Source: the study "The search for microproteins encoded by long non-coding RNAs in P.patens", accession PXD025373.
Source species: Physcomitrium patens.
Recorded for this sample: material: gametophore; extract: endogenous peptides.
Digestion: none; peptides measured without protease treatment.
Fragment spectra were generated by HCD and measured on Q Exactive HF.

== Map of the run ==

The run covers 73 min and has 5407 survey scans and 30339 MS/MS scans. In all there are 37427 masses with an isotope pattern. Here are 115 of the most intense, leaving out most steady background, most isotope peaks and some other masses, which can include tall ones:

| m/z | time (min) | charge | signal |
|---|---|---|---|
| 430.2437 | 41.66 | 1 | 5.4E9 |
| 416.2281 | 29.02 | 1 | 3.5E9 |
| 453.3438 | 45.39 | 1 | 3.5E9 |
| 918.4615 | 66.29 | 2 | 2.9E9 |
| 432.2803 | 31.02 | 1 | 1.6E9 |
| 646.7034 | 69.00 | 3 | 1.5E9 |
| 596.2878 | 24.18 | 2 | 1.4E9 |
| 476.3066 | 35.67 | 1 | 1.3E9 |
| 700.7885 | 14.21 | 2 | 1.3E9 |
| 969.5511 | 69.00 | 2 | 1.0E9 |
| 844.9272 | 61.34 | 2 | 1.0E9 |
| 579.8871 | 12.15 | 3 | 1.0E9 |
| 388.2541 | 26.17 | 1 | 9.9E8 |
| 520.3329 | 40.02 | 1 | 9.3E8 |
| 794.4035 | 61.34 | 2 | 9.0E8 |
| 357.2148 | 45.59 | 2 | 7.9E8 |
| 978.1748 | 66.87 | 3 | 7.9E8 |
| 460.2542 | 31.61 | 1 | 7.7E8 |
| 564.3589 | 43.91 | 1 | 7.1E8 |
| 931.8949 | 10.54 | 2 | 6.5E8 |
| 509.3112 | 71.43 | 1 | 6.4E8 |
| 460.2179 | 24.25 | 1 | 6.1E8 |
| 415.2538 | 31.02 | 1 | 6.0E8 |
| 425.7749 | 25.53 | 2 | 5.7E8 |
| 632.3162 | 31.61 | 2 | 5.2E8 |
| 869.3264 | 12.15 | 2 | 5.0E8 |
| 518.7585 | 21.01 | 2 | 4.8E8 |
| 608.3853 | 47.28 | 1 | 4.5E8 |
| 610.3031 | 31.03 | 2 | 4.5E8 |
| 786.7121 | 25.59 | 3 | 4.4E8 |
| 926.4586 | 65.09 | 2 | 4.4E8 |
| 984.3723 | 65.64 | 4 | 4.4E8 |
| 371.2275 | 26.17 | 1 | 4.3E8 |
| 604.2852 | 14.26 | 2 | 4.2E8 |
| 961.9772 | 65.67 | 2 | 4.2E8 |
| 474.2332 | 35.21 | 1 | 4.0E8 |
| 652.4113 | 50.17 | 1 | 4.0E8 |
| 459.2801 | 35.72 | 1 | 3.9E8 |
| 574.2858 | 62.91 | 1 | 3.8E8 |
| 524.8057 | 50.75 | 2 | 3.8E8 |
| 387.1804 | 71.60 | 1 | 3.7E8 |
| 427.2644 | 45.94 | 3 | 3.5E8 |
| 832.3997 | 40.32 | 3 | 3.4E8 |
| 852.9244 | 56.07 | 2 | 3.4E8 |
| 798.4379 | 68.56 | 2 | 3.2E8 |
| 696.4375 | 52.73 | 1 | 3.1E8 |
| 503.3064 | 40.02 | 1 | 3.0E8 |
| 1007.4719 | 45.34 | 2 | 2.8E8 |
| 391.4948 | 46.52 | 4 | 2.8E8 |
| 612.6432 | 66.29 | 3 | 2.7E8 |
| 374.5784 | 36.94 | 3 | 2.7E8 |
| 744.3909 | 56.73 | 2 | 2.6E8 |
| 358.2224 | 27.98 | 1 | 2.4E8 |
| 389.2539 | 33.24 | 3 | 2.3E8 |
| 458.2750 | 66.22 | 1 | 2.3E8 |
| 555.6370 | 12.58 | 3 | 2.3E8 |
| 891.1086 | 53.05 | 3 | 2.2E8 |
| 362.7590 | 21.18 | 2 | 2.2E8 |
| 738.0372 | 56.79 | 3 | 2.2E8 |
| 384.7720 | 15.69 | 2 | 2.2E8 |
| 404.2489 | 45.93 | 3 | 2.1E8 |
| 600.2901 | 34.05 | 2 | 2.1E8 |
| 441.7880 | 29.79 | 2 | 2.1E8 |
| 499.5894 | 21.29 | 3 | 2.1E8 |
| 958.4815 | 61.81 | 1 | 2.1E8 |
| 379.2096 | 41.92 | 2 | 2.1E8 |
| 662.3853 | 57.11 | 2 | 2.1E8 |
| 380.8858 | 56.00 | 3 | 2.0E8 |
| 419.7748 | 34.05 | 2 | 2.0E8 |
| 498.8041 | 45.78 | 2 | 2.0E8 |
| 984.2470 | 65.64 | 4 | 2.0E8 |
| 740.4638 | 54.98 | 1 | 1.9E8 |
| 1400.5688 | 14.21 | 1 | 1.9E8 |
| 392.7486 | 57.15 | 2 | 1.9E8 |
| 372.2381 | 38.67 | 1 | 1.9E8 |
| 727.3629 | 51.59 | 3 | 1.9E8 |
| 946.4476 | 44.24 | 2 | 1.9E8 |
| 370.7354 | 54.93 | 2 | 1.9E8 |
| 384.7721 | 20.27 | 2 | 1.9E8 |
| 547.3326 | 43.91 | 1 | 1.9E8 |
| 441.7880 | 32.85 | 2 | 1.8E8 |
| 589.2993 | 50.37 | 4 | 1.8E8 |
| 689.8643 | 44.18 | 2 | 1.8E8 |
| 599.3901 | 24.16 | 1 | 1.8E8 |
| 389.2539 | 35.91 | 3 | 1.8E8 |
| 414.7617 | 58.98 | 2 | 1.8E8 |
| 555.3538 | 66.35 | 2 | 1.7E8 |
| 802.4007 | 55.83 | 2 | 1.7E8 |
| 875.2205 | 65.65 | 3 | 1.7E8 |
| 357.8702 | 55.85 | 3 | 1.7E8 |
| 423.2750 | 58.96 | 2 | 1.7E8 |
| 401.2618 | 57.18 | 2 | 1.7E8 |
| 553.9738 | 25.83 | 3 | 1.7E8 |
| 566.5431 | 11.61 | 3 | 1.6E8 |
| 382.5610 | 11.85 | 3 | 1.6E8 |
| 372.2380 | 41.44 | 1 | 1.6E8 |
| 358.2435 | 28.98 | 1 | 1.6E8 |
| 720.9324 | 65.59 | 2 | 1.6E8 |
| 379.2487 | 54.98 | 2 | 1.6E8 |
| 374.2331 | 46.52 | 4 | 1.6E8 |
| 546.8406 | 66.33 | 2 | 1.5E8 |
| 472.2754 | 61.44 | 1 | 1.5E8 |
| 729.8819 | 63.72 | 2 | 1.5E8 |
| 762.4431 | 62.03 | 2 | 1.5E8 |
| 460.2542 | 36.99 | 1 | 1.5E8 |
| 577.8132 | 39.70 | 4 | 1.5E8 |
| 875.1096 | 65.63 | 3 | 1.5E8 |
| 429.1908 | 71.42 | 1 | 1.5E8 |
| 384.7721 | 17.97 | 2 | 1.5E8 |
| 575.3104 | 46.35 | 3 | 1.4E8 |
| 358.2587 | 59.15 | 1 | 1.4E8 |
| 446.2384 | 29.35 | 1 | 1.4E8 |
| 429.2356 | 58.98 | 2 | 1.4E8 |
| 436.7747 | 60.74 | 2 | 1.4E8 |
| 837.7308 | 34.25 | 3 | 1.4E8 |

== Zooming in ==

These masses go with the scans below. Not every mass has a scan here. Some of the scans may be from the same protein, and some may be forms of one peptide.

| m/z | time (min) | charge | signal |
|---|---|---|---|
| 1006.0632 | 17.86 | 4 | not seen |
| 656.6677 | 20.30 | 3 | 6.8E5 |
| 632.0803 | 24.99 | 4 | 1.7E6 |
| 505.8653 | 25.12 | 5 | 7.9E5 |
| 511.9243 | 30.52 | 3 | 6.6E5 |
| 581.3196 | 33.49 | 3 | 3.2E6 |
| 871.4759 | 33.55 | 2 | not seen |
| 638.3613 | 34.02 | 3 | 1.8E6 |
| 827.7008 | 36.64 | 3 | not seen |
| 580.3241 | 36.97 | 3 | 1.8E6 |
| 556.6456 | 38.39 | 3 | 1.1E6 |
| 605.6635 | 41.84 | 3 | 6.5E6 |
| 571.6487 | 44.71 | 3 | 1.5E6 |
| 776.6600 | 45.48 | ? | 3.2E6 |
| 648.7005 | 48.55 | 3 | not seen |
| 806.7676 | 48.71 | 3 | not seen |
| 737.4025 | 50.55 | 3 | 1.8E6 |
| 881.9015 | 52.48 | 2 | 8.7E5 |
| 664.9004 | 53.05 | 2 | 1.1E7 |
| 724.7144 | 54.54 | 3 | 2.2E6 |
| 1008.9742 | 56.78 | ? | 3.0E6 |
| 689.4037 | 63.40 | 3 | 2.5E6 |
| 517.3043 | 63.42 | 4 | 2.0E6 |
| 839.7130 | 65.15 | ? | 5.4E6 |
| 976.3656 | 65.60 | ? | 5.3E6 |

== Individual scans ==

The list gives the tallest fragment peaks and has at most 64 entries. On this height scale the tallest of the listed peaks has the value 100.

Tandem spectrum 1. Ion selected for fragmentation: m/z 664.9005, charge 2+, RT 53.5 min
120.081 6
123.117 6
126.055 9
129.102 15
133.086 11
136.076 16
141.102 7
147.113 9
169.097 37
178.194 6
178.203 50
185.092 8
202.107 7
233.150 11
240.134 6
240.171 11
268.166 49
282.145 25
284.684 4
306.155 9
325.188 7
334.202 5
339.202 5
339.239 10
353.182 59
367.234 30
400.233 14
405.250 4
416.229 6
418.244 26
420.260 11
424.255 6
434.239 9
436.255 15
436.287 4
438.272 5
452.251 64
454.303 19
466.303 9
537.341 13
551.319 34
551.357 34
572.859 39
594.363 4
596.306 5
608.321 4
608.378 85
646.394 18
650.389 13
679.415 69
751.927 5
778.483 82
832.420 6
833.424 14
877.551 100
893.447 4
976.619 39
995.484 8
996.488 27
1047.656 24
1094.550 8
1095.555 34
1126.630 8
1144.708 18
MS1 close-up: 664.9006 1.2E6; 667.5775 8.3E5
Sequence: [+42.0106]-AAPAVVVAGPPPIK
ID confidence: confident, 99%
Other possibilities: n/a
From: Uncharacterized protein (LOC112293953, A0A2K1J6N1)
Interpreted peaks: y9+ = 877.551 | y6+ = 608.378 | y8+ = 778.483 | y7+ = 679.415 | b5+ = 452.251 | b4+ = 353.182 | int(PAV) = 268.166 | y10+ = 976.619 | y12++ = 572.859 | int(AP) = 169.097 | y5+ = 551.357 | b6+ = 551.319 | int(PAVV) = 367.234 | b3+ = 282.145 | y11+ = 1047.656 | y4+ = 454.303 | y12+ = 1144.708 | y1-H2O+ = 129.102 | int(PAVVVA) = 537.341 | b7+ = 650.389 | y3-H2O+ = 339.239 | y1+ = 147.113 | b5-H2O+ = 434.239 | int(PAVVV) = 466.303 | b2+ = 185.092 | int(AP-CO) = 141.102 | a4+ = 325.188 | int(APA) = 240.134 | a5+ = 424.255 | int(APAV) = 339.202 | int(PPPI) = 405.250

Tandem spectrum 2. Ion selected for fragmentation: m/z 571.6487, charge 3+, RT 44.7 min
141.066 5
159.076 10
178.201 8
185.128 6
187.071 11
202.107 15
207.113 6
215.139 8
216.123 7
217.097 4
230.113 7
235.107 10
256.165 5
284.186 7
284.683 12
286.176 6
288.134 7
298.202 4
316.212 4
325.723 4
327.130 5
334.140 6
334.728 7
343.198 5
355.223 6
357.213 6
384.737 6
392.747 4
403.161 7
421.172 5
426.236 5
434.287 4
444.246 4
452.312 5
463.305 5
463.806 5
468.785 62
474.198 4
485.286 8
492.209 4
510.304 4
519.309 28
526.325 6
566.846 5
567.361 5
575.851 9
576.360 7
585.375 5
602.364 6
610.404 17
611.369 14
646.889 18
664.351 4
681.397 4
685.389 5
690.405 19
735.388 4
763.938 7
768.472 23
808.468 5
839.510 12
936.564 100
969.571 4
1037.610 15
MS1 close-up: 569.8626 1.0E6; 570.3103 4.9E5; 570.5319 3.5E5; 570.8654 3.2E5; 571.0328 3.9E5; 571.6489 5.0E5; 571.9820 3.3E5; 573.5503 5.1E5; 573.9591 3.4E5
Sequence: ADFSAALTPASAPRPLK
ID confidence: confident, 99%
Other possibilities: n/a
From: AT-hook motif nuclear-localized protein (LOC112288850, A0A2K1JUG8)
Interpreted peaks: y9+ = 936.564 | y9++ = 468.785 | y10++ = 519.309 | y7+ = 768.472 | y14++ = 690.405 | y13++ = 646.889 | y5+ = 610.404 | y10+ = 1037.610 | y12++ = 611.369 | y8+ = 839.510 | b2+ = 187.071 | int(FS) = 235.107 | a2+ = 159.076 | y11++ = 575.851 | int(LT) = 215.139 | y15++ = 763.938 | int(SAA) = 230.113 | b4-H2O+ = 403.161 | int(FS-CO) = 207.113 | int(ALT) = 286.176 | int(AALT) = 357.213 | y7++ = 384.737 | y12-H2O++ = 602.364 | int(AL) = 185.128 | b3+ = 334.140 | int(SAAL) = 343.198 | b4+ = 421.172 | y11-H2O++ = 566.846 | int(AAL) = 256.165 | y10-H2O++ = 510.304 | int(FS-H2O) = 217.097 | b5-H2O+ = 474.198 | b5+ = 492.209 | y14-H2O++ = 681.397

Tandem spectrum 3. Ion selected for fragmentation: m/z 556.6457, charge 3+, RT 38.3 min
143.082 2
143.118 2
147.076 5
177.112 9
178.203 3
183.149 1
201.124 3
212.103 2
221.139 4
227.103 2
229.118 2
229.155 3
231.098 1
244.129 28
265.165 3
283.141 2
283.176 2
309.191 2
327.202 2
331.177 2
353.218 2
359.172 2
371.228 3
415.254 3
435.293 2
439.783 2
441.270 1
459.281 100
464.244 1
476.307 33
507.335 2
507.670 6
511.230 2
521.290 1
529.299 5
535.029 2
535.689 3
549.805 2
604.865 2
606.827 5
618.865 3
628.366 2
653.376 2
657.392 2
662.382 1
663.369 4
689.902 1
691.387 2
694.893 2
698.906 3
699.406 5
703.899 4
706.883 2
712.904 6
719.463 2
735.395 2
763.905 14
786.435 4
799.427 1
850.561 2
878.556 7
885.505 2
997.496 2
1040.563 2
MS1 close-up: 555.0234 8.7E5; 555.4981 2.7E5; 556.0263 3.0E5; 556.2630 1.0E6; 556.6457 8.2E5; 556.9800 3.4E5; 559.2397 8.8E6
Sequence: LPAKESTLEAVGDKPL
ID confidence: probable, 90%
Other possibilities: n/a
From: Carbonic anhydrase (LOC112284757, A0A2K1KBP3)
Interpreted peaks: y5+ = 529.299 | y7+ = 699.406 | y2+ = 229.155 | y6+ = 628.366 | b10+ = 1040.563 | a2+ = 183.149

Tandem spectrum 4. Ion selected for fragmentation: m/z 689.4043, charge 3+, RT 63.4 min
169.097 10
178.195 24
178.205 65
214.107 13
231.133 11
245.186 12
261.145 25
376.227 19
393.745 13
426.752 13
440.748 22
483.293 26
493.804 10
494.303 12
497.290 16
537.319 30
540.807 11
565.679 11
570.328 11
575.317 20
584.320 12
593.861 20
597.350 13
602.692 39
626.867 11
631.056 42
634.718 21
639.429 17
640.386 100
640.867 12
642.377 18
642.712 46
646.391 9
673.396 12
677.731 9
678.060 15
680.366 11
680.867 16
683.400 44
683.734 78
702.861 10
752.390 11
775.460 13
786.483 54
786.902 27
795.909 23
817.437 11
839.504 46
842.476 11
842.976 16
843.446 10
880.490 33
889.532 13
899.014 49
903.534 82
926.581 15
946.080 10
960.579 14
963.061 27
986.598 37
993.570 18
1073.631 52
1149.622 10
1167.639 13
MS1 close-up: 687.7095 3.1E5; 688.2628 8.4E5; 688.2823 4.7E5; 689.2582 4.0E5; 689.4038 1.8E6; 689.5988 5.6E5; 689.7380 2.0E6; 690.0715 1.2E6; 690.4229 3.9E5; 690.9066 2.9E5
Sequence: [+42.0106]-VKIRPDEISSIIRKQIE
ID confidence: confident, 99%
Other possibilities: n/a
From: ATP synthase subunit alpha, chloroplastic (atpA, Q6YXK3)
Interpreted peaks: b15++ = 903.534 | precursor-NH3+++ = 683.734 | y6+ = 786.483 | y9+ = 1073.631 | y15++ = 899.014 | b14++ = 839.504 | precursor-H2O+++ = 683.400 | y8+ = 986.598 | b7+ = 880.490 | y9++ = 537.319 | y16++ = 963.061 | y2+ = 261.145 | b7++ = 440.748 | y10++ = 593.861 | b10-H2O++ = 575.317 | b6++ = 376.227 | y16+++ = 642.377 | b8+ = 993.570 | b8++ = 497.290 | y14++ iso1 = 842.976 | y6++ = 393.745 | b10+ = 1167.639 | b13++ = 775.460 | y5+ = 673.396 | b10++ = 584.320 | b11++ = 640.867 | b9++ = 540.807 | y14++ = 842.476 | b10-H2O+ = 1149.622 | y8++ = 493.804

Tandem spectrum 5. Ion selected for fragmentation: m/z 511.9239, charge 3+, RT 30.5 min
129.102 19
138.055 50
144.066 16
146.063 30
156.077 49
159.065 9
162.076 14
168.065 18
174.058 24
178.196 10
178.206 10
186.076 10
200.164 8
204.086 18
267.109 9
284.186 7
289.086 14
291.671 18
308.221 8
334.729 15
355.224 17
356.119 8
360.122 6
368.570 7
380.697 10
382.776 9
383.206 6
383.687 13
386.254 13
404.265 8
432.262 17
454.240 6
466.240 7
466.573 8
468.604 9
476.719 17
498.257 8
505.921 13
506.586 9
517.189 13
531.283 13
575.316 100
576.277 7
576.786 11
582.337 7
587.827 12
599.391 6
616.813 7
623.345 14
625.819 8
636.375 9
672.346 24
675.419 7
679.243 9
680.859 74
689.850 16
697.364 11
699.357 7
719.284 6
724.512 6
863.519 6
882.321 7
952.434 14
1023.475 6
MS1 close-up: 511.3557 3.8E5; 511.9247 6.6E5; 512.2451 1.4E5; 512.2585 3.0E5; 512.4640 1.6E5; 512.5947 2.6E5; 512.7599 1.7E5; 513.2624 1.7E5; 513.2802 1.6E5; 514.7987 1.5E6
Sequence: [+42.0106]-MDALRHADAKVQH
ID confidence: confident, 99%
Other possibilities: n/a
From: Uncharacterized protein (PHYPA_004803, A0A2K1KVK8)
Interpreted peaks: y12++ = 680.859 | y1+ = 156.077 | a1+ = 146.063 | b1+ = 174.058 | y12-NH3++ = 672.346 | y5++ = 291.671 | b8++ = 476.719 | b12++ = 689.850 | y11++ = 623.345 | b8+ = 952.434 | b2+ = 289.086 | precursor-H2O+++ = 505.921 | b6++ = 383.687 | y9++ = 531.283 | y10++ = 587.827 | y6+ = 697.364 | y2-NH3+ = 267.109 | b11++ = 625.819 | y5+ = 582.337 | b11-H2O++ = 616.813 | b3+ = 360.122 | b9+ = 1023.475 | y3+ = 383.206 | y12+++ = 454.240

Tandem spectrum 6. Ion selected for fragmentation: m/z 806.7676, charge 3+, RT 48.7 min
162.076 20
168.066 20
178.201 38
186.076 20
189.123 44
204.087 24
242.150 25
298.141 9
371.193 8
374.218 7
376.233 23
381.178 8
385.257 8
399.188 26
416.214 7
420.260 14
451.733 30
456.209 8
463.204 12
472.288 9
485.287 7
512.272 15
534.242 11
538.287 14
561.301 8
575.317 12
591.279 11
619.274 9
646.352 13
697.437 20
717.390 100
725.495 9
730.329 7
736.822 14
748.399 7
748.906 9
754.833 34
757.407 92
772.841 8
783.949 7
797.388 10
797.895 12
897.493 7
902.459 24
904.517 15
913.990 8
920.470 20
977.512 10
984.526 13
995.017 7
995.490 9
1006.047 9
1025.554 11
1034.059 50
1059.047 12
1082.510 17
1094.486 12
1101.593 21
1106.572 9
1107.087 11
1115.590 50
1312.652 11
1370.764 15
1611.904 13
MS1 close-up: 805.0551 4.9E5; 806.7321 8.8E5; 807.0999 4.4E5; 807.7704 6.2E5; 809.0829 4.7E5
Sequence: IQEGSSVKATGKIAQIPVSDGYLG
ID confidence: probable, 90%
Other possibilities: n/a
From: ATP synthase subunit alpha, chloroplastic (atpA, Q6YXK3)
Interpreted peaks: b21++ = 1034.059 | b22++ = 1115.590 | y2+ = 189.123 | int(PVSD) = 399.188 | b2+ = 242.150 | y9-H2O+ = 902.459 | y9+ = 920.470 | b14+ = 1370.764 | b18++ = 904.517 | b16+ = 1611.904 | b21-NH3++ = 1025.554 | int(PVSDGY) = 619.274 | b3+ = 371.193 | int(PVSDG) = 456.209

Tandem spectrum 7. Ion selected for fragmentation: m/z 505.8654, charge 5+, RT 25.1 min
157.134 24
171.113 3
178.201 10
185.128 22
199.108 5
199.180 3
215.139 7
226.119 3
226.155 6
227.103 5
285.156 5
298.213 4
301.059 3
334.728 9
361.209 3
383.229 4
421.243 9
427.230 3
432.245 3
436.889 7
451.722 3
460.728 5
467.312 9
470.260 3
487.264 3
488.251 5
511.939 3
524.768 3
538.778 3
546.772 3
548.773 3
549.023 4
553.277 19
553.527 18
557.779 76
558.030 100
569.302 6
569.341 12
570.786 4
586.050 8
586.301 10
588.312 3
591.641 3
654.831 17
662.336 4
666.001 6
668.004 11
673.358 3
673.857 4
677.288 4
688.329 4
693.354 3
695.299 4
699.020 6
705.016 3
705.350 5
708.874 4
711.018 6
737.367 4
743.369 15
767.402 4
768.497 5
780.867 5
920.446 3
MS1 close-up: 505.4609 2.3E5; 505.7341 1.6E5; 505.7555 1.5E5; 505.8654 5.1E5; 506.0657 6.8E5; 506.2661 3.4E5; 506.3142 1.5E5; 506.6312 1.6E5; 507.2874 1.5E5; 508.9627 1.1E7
Sequence: ALIPETEHTPKPATGEGQVHAKVD
ID confidence: probable, 90%
Other possibilities: n/a
From: SMP domain-containing protein (LOC112277195, A0A2K1IEF2)
Interpreted peaks: a2+ = 157.134 | b2+ = 185.128 | y13++ = 654.831 | y21+++ = 743.369 | y19+++ = 668.004 | y13+++ = 436.889 | y20+++ = 711.018 | y5+ = 569.302 | y5++ = 285.156 | y15++ = 767.402 | int(PETEHT) = 695.299 | y11++ = 570.786 | b3+ = 298.213 | y3+ = 361.209 | y4+ = 432.245 | y15+++ = 511.939 | y8++ = 427.230

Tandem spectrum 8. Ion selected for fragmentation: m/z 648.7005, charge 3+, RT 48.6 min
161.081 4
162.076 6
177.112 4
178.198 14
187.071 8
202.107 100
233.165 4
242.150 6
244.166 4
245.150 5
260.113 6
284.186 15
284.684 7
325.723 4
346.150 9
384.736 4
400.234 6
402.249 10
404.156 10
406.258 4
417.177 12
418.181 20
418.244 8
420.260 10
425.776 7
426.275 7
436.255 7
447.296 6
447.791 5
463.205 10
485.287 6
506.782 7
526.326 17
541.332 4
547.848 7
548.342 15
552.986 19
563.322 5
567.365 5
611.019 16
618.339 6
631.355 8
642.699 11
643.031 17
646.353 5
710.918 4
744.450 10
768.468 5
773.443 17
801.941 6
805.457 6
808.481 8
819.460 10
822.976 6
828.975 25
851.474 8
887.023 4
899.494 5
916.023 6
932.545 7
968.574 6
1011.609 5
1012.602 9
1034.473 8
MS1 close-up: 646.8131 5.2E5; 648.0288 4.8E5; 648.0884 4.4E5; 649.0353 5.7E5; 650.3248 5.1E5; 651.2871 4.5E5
Sequence: [+42.0106]-ASQQSIRKALGAIKDSTK
ID confidence: probable, 90%
Other possibilities: n/a
From: ENTH domain-containing protein (LOC112295405, A0A2K1IZS5)
Interpreted peaks: precursor-NH3+++ = 643.031 | y17+++ = 611.019 | precursor-H2O+++ = 642.699 | y8+ = 819.460 | y14++ = 744.450 | y15++ = 808.481 | y9+ = 932.545 | b9++ = 506.782 | b15++ = 805.457 | y17++ = 916.023 | b17++ = 899.494 | b10++ = 563.322

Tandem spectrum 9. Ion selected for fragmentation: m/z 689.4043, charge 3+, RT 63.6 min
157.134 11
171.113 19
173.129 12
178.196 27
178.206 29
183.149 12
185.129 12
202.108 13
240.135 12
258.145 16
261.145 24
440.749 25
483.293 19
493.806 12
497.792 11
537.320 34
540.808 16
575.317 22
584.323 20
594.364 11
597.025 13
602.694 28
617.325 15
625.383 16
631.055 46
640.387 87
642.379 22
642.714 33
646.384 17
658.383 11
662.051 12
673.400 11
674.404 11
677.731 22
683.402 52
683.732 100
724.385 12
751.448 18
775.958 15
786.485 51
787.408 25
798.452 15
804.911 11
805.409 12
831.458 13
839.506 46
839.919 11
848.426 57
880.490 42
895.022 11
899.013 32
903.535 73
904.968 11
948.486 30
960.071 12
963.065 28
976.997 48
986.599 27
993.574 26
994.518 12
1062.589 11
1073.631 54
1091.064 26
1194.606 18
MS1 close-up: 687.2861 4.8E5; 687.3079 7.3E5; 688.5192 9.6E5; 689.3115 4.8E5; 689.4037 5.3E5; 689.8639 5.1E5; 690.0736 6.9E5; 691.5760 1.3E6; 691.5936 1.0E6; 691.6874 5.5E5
Same precursor as scan 4 and at about the same time. Shared peaks include scan 4's y6+, y8+, y8++, y9+, y9++, y15++, y16++ and y16+++.
Sequence: [+42.0106]-VKIRPDEISSIIRKQIE
ID confidence: confident, 99%
Other possibilities: n/a
From: ATP synthase subunit alpha, chloroplastic (atpA, Q6YXK3)
Interpreted peaks: precursor-NH3+++ = 683.732 | b15++ = 903.535 | y9+ = 1073.631 | precursor-H2O+++ = 683.402 | y6+ = 786.485 | b14++ = 839.506 | b7+ = 880.490 | y9++ = 537.320 | y16+++ iso1 = 642.714 | y15++ = 899.013 | y16++ = 963.065 | y8+ = 986.599 | b8+ = 993.574 | b7++ = 440.749 | y2+ = 261.145 | y16+++ = 642.379 | b10-H2O++ = 575.317 | b10++ = 584.323 | b6+ = 751.448 | b9++ = 540.808 | b16++ = 960.071 | y8++ = 493.806 | y11++ = 658.383 | b9-H2O+ = 1062.589 | b15-NH3++ = 895.022 | y5+ = 673.400

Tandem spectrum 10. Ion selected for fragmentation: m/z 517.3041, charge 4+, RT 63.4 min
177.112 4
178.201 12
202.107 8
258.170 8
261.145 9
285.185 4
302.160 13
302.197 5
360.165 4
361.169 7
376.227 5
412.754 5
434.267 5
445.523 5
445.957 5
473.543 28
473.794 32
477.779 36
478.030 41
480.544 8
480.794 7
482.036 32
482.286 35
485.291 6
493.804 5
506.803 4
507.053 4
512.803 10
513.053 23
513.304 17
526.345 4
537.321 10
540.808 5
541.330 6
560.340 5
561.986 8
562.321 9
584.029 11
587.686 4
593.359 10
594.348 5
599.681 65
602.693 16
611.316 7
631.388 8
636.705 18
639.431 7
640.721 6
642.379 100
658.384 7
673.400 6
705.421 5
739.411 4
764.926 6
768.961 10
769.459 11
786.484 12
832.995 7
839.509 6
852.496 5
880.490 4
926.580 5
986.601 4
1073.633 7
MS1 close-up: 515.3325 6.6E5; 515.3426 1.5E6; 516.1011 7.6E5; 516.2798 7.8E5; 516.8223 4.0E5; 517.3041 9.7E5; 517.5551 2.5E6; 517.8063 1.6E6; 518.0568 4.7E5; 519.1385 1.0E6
The same neutral mass as scan 4, at another charge and at about the same time. The peaks in common include scan 4's y2+, y5+, y6+, y8+, y8++, y9+, y9++ and y16+++.
Sequence: [+42.0106]-VKIRPDEISSIIRKQIE
ID confidence: confident, 99%
Other possibilities: n/a
From: ATP synthase subunit alpha, chloroplastic (atpA, Q6YXK3)
Interpreted peaks: y16+++ = 642.379 | y15+++ = 599.681 | y16++++ iso1 = 482.286 | y16++++ = 482.036 | precursor-NH3++++ = 513.053 | precursor-NH3++++ iso1 = 513.304 | b15+++ = 602.693 | y6+ = 786.484 | y6-NH3+ = 769.459 | y9++ = 537.321 | precursor-H2O++++ = 512.803 | y14+++ iso1 = 562.321 | y2+ = 261.145 | y14+++ = 561.986 | y9+ = 1073.633 | y11++ = 658.384 | y8-NH3++ = 485.291 | y5+ = 673.400 | b14++ = 839.509 | y8++ = 493.804 | b6++ = 376.227 | a7+ = 852.496 | b9++ = 540.808 | int(IRKQ) = 526.345 | b7+ = 880.490 | y8+ = 986.601

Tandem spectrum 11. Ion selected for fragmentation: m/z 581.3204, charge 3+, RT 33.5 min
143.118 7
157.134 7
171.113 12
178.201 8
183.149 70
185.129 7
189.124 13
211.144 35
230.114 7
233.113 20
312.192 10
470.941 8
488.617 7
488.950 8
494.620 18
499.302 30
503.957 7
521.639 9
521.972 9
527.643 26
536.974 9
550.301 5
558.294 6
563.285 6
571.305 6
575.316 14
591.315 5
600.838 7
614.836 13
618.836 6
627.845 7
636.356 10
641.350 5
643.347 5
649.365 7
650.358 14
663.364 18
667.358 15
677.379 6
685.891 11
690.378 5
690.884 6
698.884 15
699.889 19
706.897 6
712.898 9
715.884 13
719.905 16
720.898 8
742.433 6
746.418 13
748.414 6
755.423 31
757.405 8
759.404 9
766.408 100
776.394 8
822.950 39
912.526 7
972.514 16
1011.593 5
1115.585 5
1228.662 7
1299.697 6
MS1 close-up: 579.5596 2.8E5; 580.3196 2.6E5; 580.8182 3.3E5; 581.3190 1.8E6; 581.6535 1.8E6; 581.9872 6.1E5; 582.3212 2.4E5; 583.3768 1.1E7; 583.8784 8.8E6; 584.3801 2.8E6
Sequence: PLTGTQGSDRKIAIAVD
ID confidence: confident, 99%
Other possibilities: n/a
From: UspA domain-containing protein (LOC112294056, A0A2K1J435)
Interpreted peaks: y15++ = 766.408 | a2+ = 183.149 | y16++ = 822.950 | b2+ = 211.144 | b15++ = 755.423 | y2+ = 233.113 | b13++ = 663.364 | b14++ = 719.905 | precursor-H2O+++ = 575.316 | y14++ = 715.884 | b15-H2O++ = 746.418 | int(AV) = 171.113 | b3+ = 312.192 | y15-H2O++ = 757.405 | int(TQ) = 230.114 | b12++ = 627.845 | int(IA) = 185.129 | int(AV-CO) = 143.118 | int(IA-CO) = 157.134 | b11++ = 571.305 | b12-H2O++ = 618.836

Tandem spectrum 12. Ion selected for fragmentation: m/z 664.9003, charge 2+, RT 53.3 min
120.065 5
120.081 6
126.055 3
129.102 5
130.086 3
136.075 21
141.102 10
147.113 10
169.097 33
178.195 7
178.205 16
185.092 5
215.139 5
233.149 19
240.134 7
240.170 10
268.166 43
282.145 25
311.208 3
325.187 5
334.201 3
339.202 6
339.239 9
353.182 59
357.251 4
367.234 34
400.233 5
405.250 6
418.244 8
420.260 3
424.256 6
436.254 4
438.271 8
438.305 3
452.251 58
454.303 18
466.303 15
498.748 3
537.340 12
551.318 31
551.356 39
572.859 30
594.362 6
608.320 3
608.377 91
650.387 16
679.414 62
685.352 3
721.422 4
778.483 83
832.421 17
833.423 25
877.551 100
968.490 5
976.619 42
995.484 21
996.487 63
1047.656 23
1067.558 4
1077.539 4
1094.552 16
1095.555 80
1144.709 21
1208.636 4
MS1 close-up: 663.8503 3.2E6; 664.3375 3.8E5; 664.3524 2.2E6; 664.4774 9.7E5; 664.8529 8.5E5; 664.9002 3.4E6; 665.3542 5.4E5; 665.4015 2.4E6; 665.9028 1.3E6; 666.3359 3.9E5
Same precursor as scan 1 and at about the same time. Recurring here: that scan's y6+, y7+, y8+, y9+, y10+, y11+, y12+ and y12++.
Sequence: [+42.0106]-AAPAVVVAGPPPIK
ID confidence: confident, 99%
Other possibilities: n/a
From: Uncharacterized protein (LOC112293953, A0A2K1J6N1)
Interpreted peaks: y9+ = 877.551 | y6+ = 608.377 | y8+ = 778.483 | y7+ = 679.414 | b4+ = 353.182 | b5+ = 452.251 | int(PAV) = 268.166 | y10+ = 976.619 | y5+ = 551.356 | int(PAVV) = 367.234 | int(AP) = 169.097 | b6+ = 551.318 | y12++ = 572.859 | b3+ = 282.145 | y11+ = 1047.656 | y12+ = 1144.709 | y4+ = 454.303 | b7+ = 650.387 | int(PAVVV) = 466.303 | int(PAVVVA) = 537.340 | y1+ = 147.113 | int(AP-CO) = 141.102 | y3-H2O+ = 339.239 | int(APA) = 240.134 | a5+ = 424.256 | int(PPPI) = 405.250 | int(APAV) = 339.202 | b2+ = 185.092 | y1-H2O+ = 129.102 | a4+ = 325.187 | y3+ = 357.251 | b8+ = 721.422 | y1-NH3+ = 130.086

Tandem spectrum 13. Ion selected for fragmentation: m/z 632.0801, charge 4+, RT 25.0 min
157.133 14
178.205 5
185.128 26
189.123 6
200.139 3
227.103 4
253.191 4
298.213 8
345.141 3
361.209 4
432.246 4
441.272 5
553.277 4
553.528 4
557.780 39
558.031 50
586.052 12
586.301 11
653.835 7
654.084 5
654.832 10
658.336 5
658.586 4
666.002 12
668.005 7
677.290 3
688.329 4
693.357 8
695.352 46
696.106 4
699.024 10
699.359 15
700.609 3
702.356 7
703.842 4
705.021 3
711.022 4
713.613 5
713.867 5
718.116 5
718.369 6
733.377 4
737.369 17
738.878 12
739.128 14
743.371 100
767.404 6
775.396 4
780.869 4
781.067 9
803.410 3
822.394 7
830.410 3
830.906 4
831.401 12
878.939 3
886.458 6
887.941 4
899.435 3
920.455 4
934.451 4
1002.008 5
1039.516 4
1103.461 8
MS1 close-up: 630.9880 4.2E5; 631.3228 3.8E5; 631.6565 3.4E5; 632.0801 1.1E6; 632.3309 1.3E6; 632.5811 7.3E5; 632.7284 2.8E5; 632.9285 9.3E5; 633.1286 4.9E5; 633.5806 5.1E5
The same neutral mass as scan 7, at another charge and at about the same time. Recurring here: that scan's b3+, y3+, y4+, y13++, y15++, y19+++, y20+++ and y21+++.
Sequence: ALIPETEHTPKPATGEGQVHAKVD
ID confidence: probable, 90%
Other possibilities: n/a
From: SMP domain-containing protein (LOC112277195, A0A2K1IEF2)
Interpreted peaks: y21+++ = 743.371 | y21++++ iso1 = 558.031 | y21++++ = 557.780 | b2+ = 185.128 | a2+ = 157.133 | y22++++ = 586.052 | y22++++ iso1 = 586.301 | y13++ = 654.832 | y22+++ = 781.067 | b3+ = 298.213 | y19+++ = 668.005 | y15++ = 767.404 | y17++ = 886.458 | y20+++ = 711.022 | y10+ = 1039.516 | y3+ = 361.209 | y4+ = 432.246 | int(TGEG) = 345.141

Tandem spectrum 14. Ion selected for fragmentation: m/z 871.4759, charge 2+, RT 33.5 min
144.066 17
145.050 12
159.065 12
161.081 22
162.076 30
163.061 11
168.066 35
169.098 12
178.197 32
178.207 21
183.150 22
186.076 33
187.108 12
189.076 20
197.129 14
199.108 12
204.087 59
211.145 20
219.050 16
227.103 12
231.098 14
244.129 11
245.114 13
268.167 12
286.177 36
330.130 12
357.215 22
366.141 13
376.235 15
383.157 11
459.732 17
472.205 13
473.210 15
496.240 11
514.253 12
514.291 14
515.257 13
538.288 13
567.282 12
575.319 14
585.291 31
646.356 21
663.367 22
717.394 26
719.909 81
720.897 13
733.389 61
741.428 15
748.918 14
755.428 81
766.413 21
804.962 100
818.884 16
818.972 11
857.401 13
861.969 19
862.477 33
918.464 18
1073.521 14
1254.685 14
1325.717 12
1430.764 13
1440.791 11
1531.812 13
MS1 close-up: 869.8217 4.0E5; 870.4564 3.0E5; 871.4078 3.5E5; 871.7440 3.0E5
The same neutral mass as scan 11, in a different charge state and at about the same time. Shared peaks include scan 11's b2+, b13++, b14++, b15++ and y15++.
Sequence: PLTGTQGSDRKIAIAVD
ID confidence: confident, 99%
Other possibilities: n/a
From: UspA domain-containing protein (LOC112294056, A0A2K1J435)
Interpreted peaks: b16++ = 804.962 | b14++ = 719.909 | b15++ = 755.428 | precursor-H2O++ = 862.477 | a2+ = 183.150 | b13++ = 663.367 | y15++ = 766.413 | b2+ = 211.145 | b12+ = 1254.685 | b9+ = 857.401 | y14+ = 1430.764 | y15+ = 1531.812 | b13+ = 1325.717

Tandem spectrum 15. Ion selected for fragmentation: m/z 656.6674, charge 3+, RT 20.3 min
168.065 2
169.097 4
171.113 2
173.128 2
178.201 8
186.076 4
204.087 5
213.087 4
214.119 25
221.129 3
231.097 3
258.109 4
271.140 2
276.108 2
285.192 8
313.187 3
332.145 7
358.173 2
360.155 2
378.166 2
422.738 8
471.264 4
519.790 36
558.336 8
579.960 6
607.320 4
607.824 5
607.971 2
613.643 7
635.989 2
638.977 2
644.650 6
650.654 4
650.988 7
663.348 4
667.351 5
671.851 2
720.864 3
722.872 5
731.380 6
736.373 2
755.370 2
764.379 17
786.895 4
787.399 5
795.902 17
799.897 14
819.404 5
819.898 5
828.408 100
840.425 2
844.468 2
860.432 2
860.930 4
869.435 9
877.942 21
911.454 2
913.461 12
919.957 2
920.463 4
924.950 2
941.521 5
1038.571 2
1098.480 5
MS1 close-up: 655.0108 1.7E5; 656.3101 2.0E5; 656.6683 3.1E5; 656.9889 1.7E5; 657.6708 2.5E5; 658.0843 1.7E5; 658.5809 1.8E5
Sequence: AAAVGASDRPVGENDARAIQ
ID confidence: confident, 99%
Other possibilities: n/a
From: SMP domain-containing protein (LOC112277195, A0A2K1IEF2)
Interpreted peaks: y16++ = 828.408 | b3+ = 214.119 | y17++ = 877.942 | y14++ = 764.379 | y15++ = 799.897 | y18++ = 913.461 | y17-NH3++ = 869.435 | y5+ = 558.336 | a4+ = 285.192 | precursor-NH3+++ = 650.988 | y16-NH3++ = 819.898 | y7+ = 787.399 | b17++ = 819.404 | y12++ = 663.348 | b4+ = 313.187 | y13++ = 720.864 | int(AV) = 171.113 | y14-H2O++ = 755.370

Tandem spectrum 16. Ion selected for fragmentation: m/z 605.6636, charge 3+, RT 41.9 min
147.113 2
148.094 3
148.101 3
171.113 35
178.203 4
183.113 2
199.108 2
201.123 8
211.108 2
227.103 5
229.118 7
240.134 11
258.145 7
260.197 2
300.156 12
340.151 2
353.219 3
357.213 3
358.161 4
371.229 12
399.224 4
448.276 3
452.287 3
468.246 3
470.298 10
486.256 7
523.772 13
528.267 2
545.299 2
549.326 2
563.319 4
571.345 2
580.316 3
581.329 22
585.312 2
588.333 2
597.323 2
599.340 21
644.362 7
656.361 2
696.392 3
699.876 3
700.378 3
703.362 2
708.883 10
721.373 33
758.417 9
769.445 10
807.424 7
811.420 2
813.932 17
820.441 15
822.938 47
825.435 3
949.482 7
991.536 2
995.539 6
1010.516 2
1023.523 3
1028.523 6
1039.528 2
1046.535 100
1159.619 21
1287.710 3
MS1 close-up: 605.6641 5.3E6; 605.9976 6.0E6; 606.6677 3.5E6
Sequence: AVEVEKLPEVDGTSTLK
ID confidence: confident, 99%
Other possibilities: n/a
From: Beta-amylase (LOC112274906, A9SUV8)
Interpreted peaks: y10+ = 1046.535 | y15++ = 822.938 | b2+ = 171.113 | y7+ = 721.373 | y11+ = 1159.619 | y15-H2O++ = 813.932 | y8+ = 820.441 | y10++ = 523.772 | b3+ = 300.156 | a4+ = 371.229 | int(EK-H2O) = 240.134 | int(VEKL) = 470.298 | b7+ = 769.445 | y13++ = 708.883 | y14++ = 758.417 | int(VE-CO) = 201.123 | int(EK) = 258.145 | int(VE) = 229.118 | y9+ = 949.482 | y12++ = 644.362 | int(EVEK) = 486.256 | b9+ = 995.539 | y10-H2O+ = 1028.523 | int(PE) = 227.103 | int(EVE) = 358.161 | b4+ = 399.224 | y13-H2O++ iso1 = 700.378 | int(VEK) = 357.213 | y4+ = 448.276 | y13-H2O++ = 699.876 | y12+ = 1287.710 | y11++ = 580.316 | y7-H2O+ = 703.362 | y2+ = 260.197 | int(VE-H2O) = 211.108 | b5+ = 528.267 | int(PE-CO) = 199.108 | y1+ = 147.113 | y6-H2O+ = 588.333 | y5+ = 549.326 | int(EVE-H2O) = 340.151 | b6+ = 656.361

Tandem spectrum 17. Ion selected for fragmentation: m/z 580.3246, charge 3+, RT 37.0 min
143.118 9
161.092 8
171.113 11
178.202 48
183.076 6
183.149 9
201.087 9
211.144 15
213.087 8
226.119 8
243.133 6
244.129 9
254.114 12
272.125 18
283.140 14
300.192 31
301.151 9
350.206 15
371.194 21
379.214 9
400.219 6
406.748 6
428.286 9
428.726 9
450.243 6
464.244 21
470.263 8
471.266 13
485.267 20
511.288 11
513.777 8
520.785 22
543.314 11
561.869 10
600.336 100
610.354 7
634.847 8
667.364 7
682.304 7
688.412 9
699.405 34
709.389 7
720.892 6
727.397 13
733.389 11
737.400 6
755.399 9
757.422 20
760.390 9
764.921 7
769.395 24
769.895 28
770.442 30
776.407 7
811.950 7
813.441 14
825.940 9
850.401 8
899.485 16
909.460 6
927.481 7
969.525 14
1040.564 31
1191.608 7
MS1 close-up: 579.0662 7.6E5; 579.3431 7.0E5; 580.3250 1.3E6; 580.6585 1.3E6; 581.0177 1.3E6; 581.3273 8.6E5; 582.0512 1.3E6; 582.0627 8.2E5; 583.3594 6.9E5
Relative to scan 3, this peptide measures about 71.04 Da heavier. The peaks in common include that scan's b10+. Moved by the same mass: that scan's y2+ to 300.192 (y3+ here), y5+ to 600.336 (y6+ here), y6+ to 699.405 (y7+ here), y7+ to 770.442 (y8+ here).
Sequence: LPAKESTLEAVGDKPLA
ID confidence: confident, 99%
Other possibilities: n/a
From: Carbonic anhydrase (LOC112284757, A0A2K1KBP3)
Interpreted peaks: y6+ = 600.336 | y7+ = 699.405 | y3+ = 300.192 | b10+ = 1040.564 | y8+ = 770.442 | b10++ = 520.785 | b9++ = 485.267 | int(VGD) = 272.125 | y9+ = 899.485 | b2+ = 211.144 | y7++ = 350.206 | y16++ = 813.441 | b9+ = 969.525 | b7+ = 727.397 | y5+ = 543.314 | int(AV) = 171.113 | a2+ = 183.149 | int(EA) = 201.087 | y4+ = 428.286 | int(AV-CO) = 143.118 | int(GDK) = 301.151 | int(DK) = 244.129 | b7-H2O+ = 709.389 | y15++ = 764.921 | int(EA-H2O) = 183.076 | int(VGDK) = 400.219 | y9++ = 450.243 | int(LE) = 243.133

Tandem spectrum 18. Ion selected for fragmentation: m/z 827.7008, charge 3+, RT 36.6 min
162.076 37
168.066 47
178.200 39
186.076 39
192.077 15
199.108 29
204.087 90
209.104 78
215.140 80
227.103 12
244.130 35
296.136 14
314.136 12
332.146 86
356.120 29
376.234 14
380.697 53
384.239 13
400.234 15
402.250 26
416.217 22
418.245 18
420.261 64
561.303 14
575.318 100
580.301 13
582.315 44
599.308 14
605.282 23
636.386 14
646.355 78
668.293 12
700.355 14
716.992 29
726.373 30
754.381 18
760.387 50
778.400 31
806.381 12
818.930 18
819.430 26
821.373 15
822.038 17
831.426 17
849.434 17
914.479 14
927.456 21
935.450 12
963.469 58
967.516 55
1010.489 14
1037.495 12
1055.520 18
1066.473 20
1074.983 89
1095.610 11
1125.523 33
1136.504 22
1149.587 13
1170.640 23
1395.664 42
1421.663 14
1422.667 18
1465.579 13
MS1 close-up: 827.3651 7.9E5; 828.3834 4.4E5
Sequence: no reliable match

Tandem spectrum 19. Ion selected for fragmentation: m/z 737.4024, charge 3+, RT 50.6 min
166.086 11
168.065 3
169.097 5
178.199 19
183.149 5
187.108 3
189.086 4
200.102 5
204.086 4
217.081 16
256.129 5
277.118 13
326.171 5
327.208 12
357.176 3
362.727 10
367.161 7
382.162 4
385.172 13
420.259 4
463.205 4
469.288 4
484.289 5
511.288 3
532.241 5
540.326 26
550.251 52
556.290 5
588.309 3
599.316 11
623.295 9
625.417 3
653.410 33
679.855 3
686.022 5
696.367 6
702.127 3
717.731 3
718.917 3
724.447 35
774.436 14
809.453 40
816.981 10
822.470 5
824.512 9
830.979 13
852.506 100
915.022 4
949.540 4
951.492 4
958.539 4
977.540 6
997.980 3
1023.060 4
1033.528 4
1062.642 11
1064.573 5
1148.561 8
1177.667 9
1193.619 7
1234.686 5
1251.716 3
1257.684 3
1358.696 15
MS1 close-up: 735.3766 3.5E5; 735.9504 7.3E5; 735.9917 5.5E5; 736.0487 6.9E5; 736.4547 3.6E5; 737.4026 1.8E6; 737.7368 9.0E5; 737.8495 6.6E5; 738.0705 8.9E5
Sequence: RVVNALAQPIDGKGQIPASEF
ID confidence: confident, 99%
Other possibilities: n/a
From: ATP synthase subunit alpha, chloroplastic (atpA, Q6YXK3)
Interpreted peaks: b8+ = 852.506 | y5+ = 550.251 | b7+ = 724.447 | b6+ = 653.410 | b5+ = 540.326 | int(SE) = 217.081 | y13+ = 1358.696 | b15++ = 774.436 | y2-H2O+ = 277.118 | b16++ = 830.979 | int(PASE) = 385.172 | b6++ = 327.208 | y1+ = 166.086 | b10+ = 1062.642 | b7++ = 362.727 | a8+ = 824.512 | b11+ = 1177.667 | y11+ = 1148.561 | y5-H2O+ = 532.241 | int(PA) = 169.097 | int(PAS) = 256.129 | int(AQ) = 200.102 | b16-NH3++ = 822.470 | b12+ = 1234.686 | int(PID) = 326.171 | b4+ = 469.288 | y3+ = 382.162 | int(SE-CO) = 189.086 | b19++ = 958.539 | y10+ = 1033.528 | b20++ = 1023.060 | b18++ = 915.022 | y13++ = 679.855 | int(PIDGK) = 511.288 | a6+ = 625.417

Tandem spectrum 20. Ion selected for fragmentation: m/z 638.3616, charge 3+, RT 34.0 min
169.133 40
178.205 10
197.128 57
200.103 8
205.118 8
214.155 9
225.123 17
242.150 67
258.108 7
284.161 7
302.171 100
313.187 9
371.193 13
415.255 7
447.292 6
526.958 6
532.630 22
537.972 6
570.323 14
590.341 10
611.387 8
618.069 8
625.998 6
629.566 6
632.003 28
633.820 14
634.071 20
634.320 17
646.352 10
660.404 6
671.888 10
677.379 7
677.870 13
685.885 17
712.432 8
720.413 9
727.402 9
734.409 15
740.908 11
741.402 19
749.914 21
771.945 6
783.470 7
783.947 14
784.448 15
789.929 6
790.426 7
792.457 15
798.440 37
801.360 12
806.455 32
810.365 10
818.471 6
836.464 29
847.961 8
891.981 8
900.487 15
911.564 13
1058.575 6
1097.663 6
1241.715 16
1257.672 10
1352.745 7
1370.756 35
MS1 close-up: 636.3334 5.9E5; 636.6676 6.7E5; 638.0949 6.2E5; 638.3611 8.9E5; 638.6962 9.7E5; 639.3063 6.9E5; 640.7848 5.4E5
Relative to scan 6, the neutral mass is about 505.22 Da lighter. Recurring here: that scan's b2+, b3+ and b14+. Shifted by that mass: scan 6's y9+ to 415.255 (y4+ here).
Sequence: IQEGSSVKATGKIAQIPVS
ID confidence: probable, 90%
Other possibilities: n/a
From: ATP synthase subunit alpha, chloroplastic (atpA, Q6YXK3)
Interpreted peaks: y3+ = 302.171 | b2+ = 242.150 | int(PV) = 197.128 | int(PV-CO) = 169.133 | b14+ = 1370.756 | b16++ = 806.455 | y17++ = 836.464 | b15++ = 749.914 | b15-NH3++ = 741.402 | b2-NH3+ = 225.123 | b14++ = 685.885 | b3+ = 371.193 | b15-H2O++ = 740.908 | a2+ = 214.155 | int(IAQ) = 313.187 | y18-NH3++ = 891.981 | y2+ = 205.118 | int(AQ) = 200.103 | int(QE) = 258.108 | b14-H2O+ = 1352.745 | y3-H2O+ = 284.161 | y4+ = 415.255 | y16++ = 771.945

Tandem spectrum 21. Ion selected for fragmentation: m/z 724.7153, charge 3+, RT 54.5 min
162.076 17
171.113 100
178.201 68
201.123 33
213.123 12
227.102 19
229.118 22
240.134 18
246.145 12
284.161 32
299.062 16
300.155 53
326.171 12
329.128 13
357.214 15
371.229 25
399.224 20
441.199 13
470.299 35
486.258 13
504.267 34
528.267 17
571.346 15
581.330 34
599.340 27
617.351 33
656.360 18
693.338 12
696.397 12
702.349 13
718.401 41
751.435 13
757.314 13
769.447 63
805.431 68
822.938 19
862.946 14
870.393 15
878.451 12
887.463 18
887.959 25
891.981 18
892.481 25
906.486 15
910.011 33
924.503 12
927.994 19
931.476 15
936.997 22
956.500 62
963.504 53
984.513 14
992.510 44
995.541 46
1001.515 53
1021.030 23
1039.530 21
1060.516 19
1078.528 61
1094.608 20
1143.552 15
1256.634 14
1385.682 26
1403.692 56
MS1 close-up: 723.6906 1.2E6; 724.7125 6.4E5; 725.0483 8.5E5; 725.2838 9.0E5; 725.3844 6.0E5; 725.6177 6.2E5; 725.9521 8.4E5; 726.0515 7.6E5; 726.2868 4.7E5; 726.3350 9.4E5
Compared with scan 16, the neutral mass is about 357.16 Da heavier. The peaks in common include that scan's b2+, b3+, b4+, b5+, b6+, b7+ and b9+. Shifted by that mass: scan 16's y1+ to 504.267 (y4+ here), y2+ to 617.351 (y5+ here), y4+ to 805.431 (y7+ here), y5+ to 906.486 (y8+ here), y7+ to 1078.528 (y10+ here).
Sequence: AVEVEKLPEVDGTSTLKDLE
ID confidence: confident, 99%
Other possibilities: n/a
From: Beta-amylase (LOC112274906, A9SUV8)
Interpreted peaks: b2+ = 171.113 | y7+ = 805.431 | b7+ = 769.447 | b18++ = 956.500 | y10+ = 1078.528 | y13+ = 1403.692 | y18++ = 1001.515 | y9+ = 963.504 | b3+ = 300.155 | b9+ = 995.541 | y18-H2O++ = 992.510 | y6+ = 718.401 | int(VEKL) = 470.299 | y4+ = 504.267 | y5+ = 617.351 | int(VE-CO) = 201.123 | y5-H2O+ = 599.340 | y13-H2O+ = 1385.682 | y16++ iso1 = 887.959 | a4+ = 371.229 | y17++ = 936.997 | int(VE) = 229.118 | b4+ = 399.224 | b10+ = 1094.608 | y15++ = 822.938 | y17-H2O++ = 927.994 | int(PE) = 227.102 | y10-H2O+ = 1060.516 | y16++ = 887.463 | b6+ = 656.360 | b5+ = 528.267 | int(VEK) = 357.214 | y8+ = 906.486 | y13++ = 702.349 | int(PEVD) = 441.199 | b7-H2O+ = 751.435 | y4-H2O+ = 486.258 | y13-H2O++ = 693.338 | y16-H2O++ = 878.451 | int(PEV) = 326.171

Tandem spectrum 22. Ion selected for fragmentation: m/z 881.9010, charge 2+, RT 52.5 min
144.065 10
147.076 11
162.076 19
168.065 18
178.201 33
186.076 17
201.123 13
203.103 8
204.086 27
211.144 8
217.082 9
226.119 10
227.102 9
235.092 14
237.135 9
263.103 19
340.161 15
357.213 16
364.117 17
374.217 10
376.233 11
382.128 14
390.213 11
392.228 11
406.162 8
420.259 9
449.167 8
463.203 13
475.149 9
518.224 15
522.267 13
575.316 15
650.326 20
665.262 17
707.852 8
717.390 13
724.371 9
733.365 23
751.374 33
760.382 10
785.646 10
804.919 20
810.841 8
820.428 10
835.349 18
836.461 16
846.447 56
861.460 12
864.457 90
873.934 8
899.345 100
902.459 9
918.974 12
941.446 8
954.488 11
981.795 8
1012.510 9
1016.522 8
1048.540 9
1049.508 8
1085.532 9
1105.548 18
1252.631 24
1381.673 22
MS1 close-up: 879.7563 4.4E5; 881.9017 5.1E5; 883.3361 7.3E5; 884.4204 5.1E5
Sequence: HVDGLGATLPSGFEM[+15.9949]TD
ID confidence: confident, 99%
Other possibilities: n/a
From: Carbonic anhydrase (LOC112284757, A0A2K1KBP3)
Interpreted peaks: y8+ = 899.345 | b9+ = 864.457 | b9-H2O+ = 846.447 | b8+ = 751.374 | b13+ = 1252.631 | b8-H2O+ = 733.365 | b14+ = 1381.673 | b7+ = 650.326 | y8-CH4SO+ = 835.349 | int(PSGFEM[+15.9949]) = 665.262 | y3-H2O+ = 364.117 | a9+ = 836.461 | int(PSGFE) = 518.224 | y3+ = 382.128 | y2+ = 235.092 | b5+ = 522.267 | b2+ = 237.135 | b11+ = 1048.540 | y2-H2O+ = 217.082 | int(LP) = 211.144

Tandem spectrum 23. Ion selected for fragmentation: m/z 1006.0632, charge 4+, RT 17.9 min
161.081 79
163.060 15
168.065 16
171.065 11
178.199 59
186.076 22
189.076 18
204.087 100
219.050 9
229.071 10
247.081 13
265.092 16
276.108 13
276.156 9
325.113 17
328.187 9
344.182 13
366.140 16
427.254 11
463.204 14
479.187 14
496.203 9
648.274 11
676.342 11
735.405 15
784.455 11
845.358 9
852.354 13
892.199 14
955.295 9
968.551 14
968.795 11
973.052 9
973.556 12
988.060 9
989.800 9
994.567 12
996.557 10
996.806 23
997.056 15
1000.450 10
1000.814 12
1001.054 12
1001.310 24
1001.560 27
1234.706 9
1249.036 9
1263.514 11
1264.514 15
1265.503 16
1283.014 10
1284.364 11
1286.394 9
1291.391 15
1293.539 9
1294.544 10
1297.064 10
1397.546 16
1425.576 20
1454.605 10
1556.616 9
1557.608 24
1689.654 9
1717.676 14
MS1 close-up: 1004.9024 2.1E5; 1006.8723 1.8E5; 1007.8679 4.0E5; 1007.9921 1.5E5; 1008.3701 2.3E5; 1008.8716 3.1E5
Sequence: none found

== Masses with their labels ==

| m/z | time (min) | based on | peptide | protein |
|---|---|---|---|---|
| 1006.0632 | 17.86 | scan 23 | unlabelled | - |
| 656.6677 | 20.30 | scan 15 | AAAVGASDRPVGENDARAIQ | SMP domain-containing protein (A0A2K1IEF2) |
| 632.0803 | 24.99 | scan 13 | ALIPETEHTPKPATGEGQVHAKVD | SMP domain-containing protein (A0A2K1IEF2) |
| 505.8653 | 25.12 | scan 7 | ALIPETEHTPKPATGEGQVHAKVD | SMP domain-containing protein (A0A2K1IEF2) |
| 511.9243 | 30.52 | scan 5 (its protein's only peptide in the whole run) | [+42.0106]-MDALRHADAKVQH | Uncharacterized protein (A0A2K1KVK8) (rests on one peptide) |
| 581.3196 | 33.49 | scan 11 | PLTGTQGSDRKIAIAVD | UspA domain-containing protein (A0A2K1J435) |
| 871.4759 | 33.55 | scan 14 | PLTGTQGSDRKIAIAVD | UspA domain-containing protein (A0A2K1J435) |
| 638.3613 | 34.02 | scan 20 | IQEGSSVKATGKIAQIPVS | atpA |
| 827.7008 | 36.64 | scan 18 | unlabelled | - |
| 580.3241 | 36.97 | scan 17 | LPAKESTLEAVGDKPLA | Carbonic anhydrase (A0A2K1KBP3) |
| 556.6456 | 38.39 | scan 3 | LPAKESTLEAVGDKPL | Carbonic anhydrase (A0A2K1KBP3) |
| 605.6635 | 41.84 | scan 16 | AVEVEKLPEVDGTSTLK | Beta-amylase (A9SUV8) |
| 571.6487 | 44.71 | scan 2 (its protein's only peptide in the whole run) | ADFSAALTPASAPRPLK | AT-hook motif nuclear-localized protein (A0A2K1JUG8) (rests on one peptide) |
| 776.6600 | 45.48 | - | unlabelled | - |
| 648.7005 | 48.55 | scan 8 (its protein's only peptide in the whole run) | [+42.0106]-ASQQSIRKALGAIKDSTK | ENTH domain-containing protein (A0A2K1IZS5) (rests on one peptide) |
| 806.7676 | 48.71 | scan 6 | IQEGSSVKATGKIAQIPVSDGYLG | atpA |
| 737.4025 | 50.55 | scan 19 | RVVNALAQPIDGKGQIPASEF | atpA |
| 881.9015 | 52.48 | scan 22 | HVDGLGATLPSGFEM[+15.9949]TD | Carbonic anhydrase (A0A2K1KBP3) |
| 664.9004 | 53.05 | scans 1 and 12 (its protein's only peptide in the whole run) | [+42.0106]-AAPAVVVAGPPPIK | Uncharacterized protein (A0A2K1J6N1) (rests on one peptide) |
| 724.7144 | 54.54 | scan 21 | AVEVEKLPEVDGTSTLKDLE | Beta-amylase (A9SUV8) |
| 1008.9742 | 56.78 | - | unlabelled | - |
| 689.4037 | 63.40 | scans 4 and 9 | [+42.0106]-VKIRPDEISSIIRKQIE | atpA |
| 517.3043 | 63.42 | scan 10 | [+42.0106]-VKIRPDEISSIIRKQIE | atpA |
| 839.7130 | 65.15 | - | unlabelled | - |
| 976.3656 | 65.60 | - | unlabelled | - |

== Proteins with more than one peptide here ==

- Scans 3, 17 and 22: 3 peptides of Carbonic anhydrase (LOC112284757, A0A2K1KBP3). These scans cover residues 61-77 and 223-239 of its 304 residues.
- Scans 4, 6, 9, 10, 19 and 20: 4 peptides of ATP synthase subunit alpha, chloroplastic (atpA, Q6YXK3). These scans cover residues 2-18 and 83-127 of its 507 residues.
- Scans 7, 13 and 15: 2 peptides of SMP domain-containing protein (LOC112277195, A0A2K1IEF2). These scans cover residues 144-163 and 284-307 of its 307 residues.
- Scans 16 and 21: 2 peptides of Beta-amylase (LOC112274906, A9SUV8). These scans cover residues 76-95 of its 552 residues.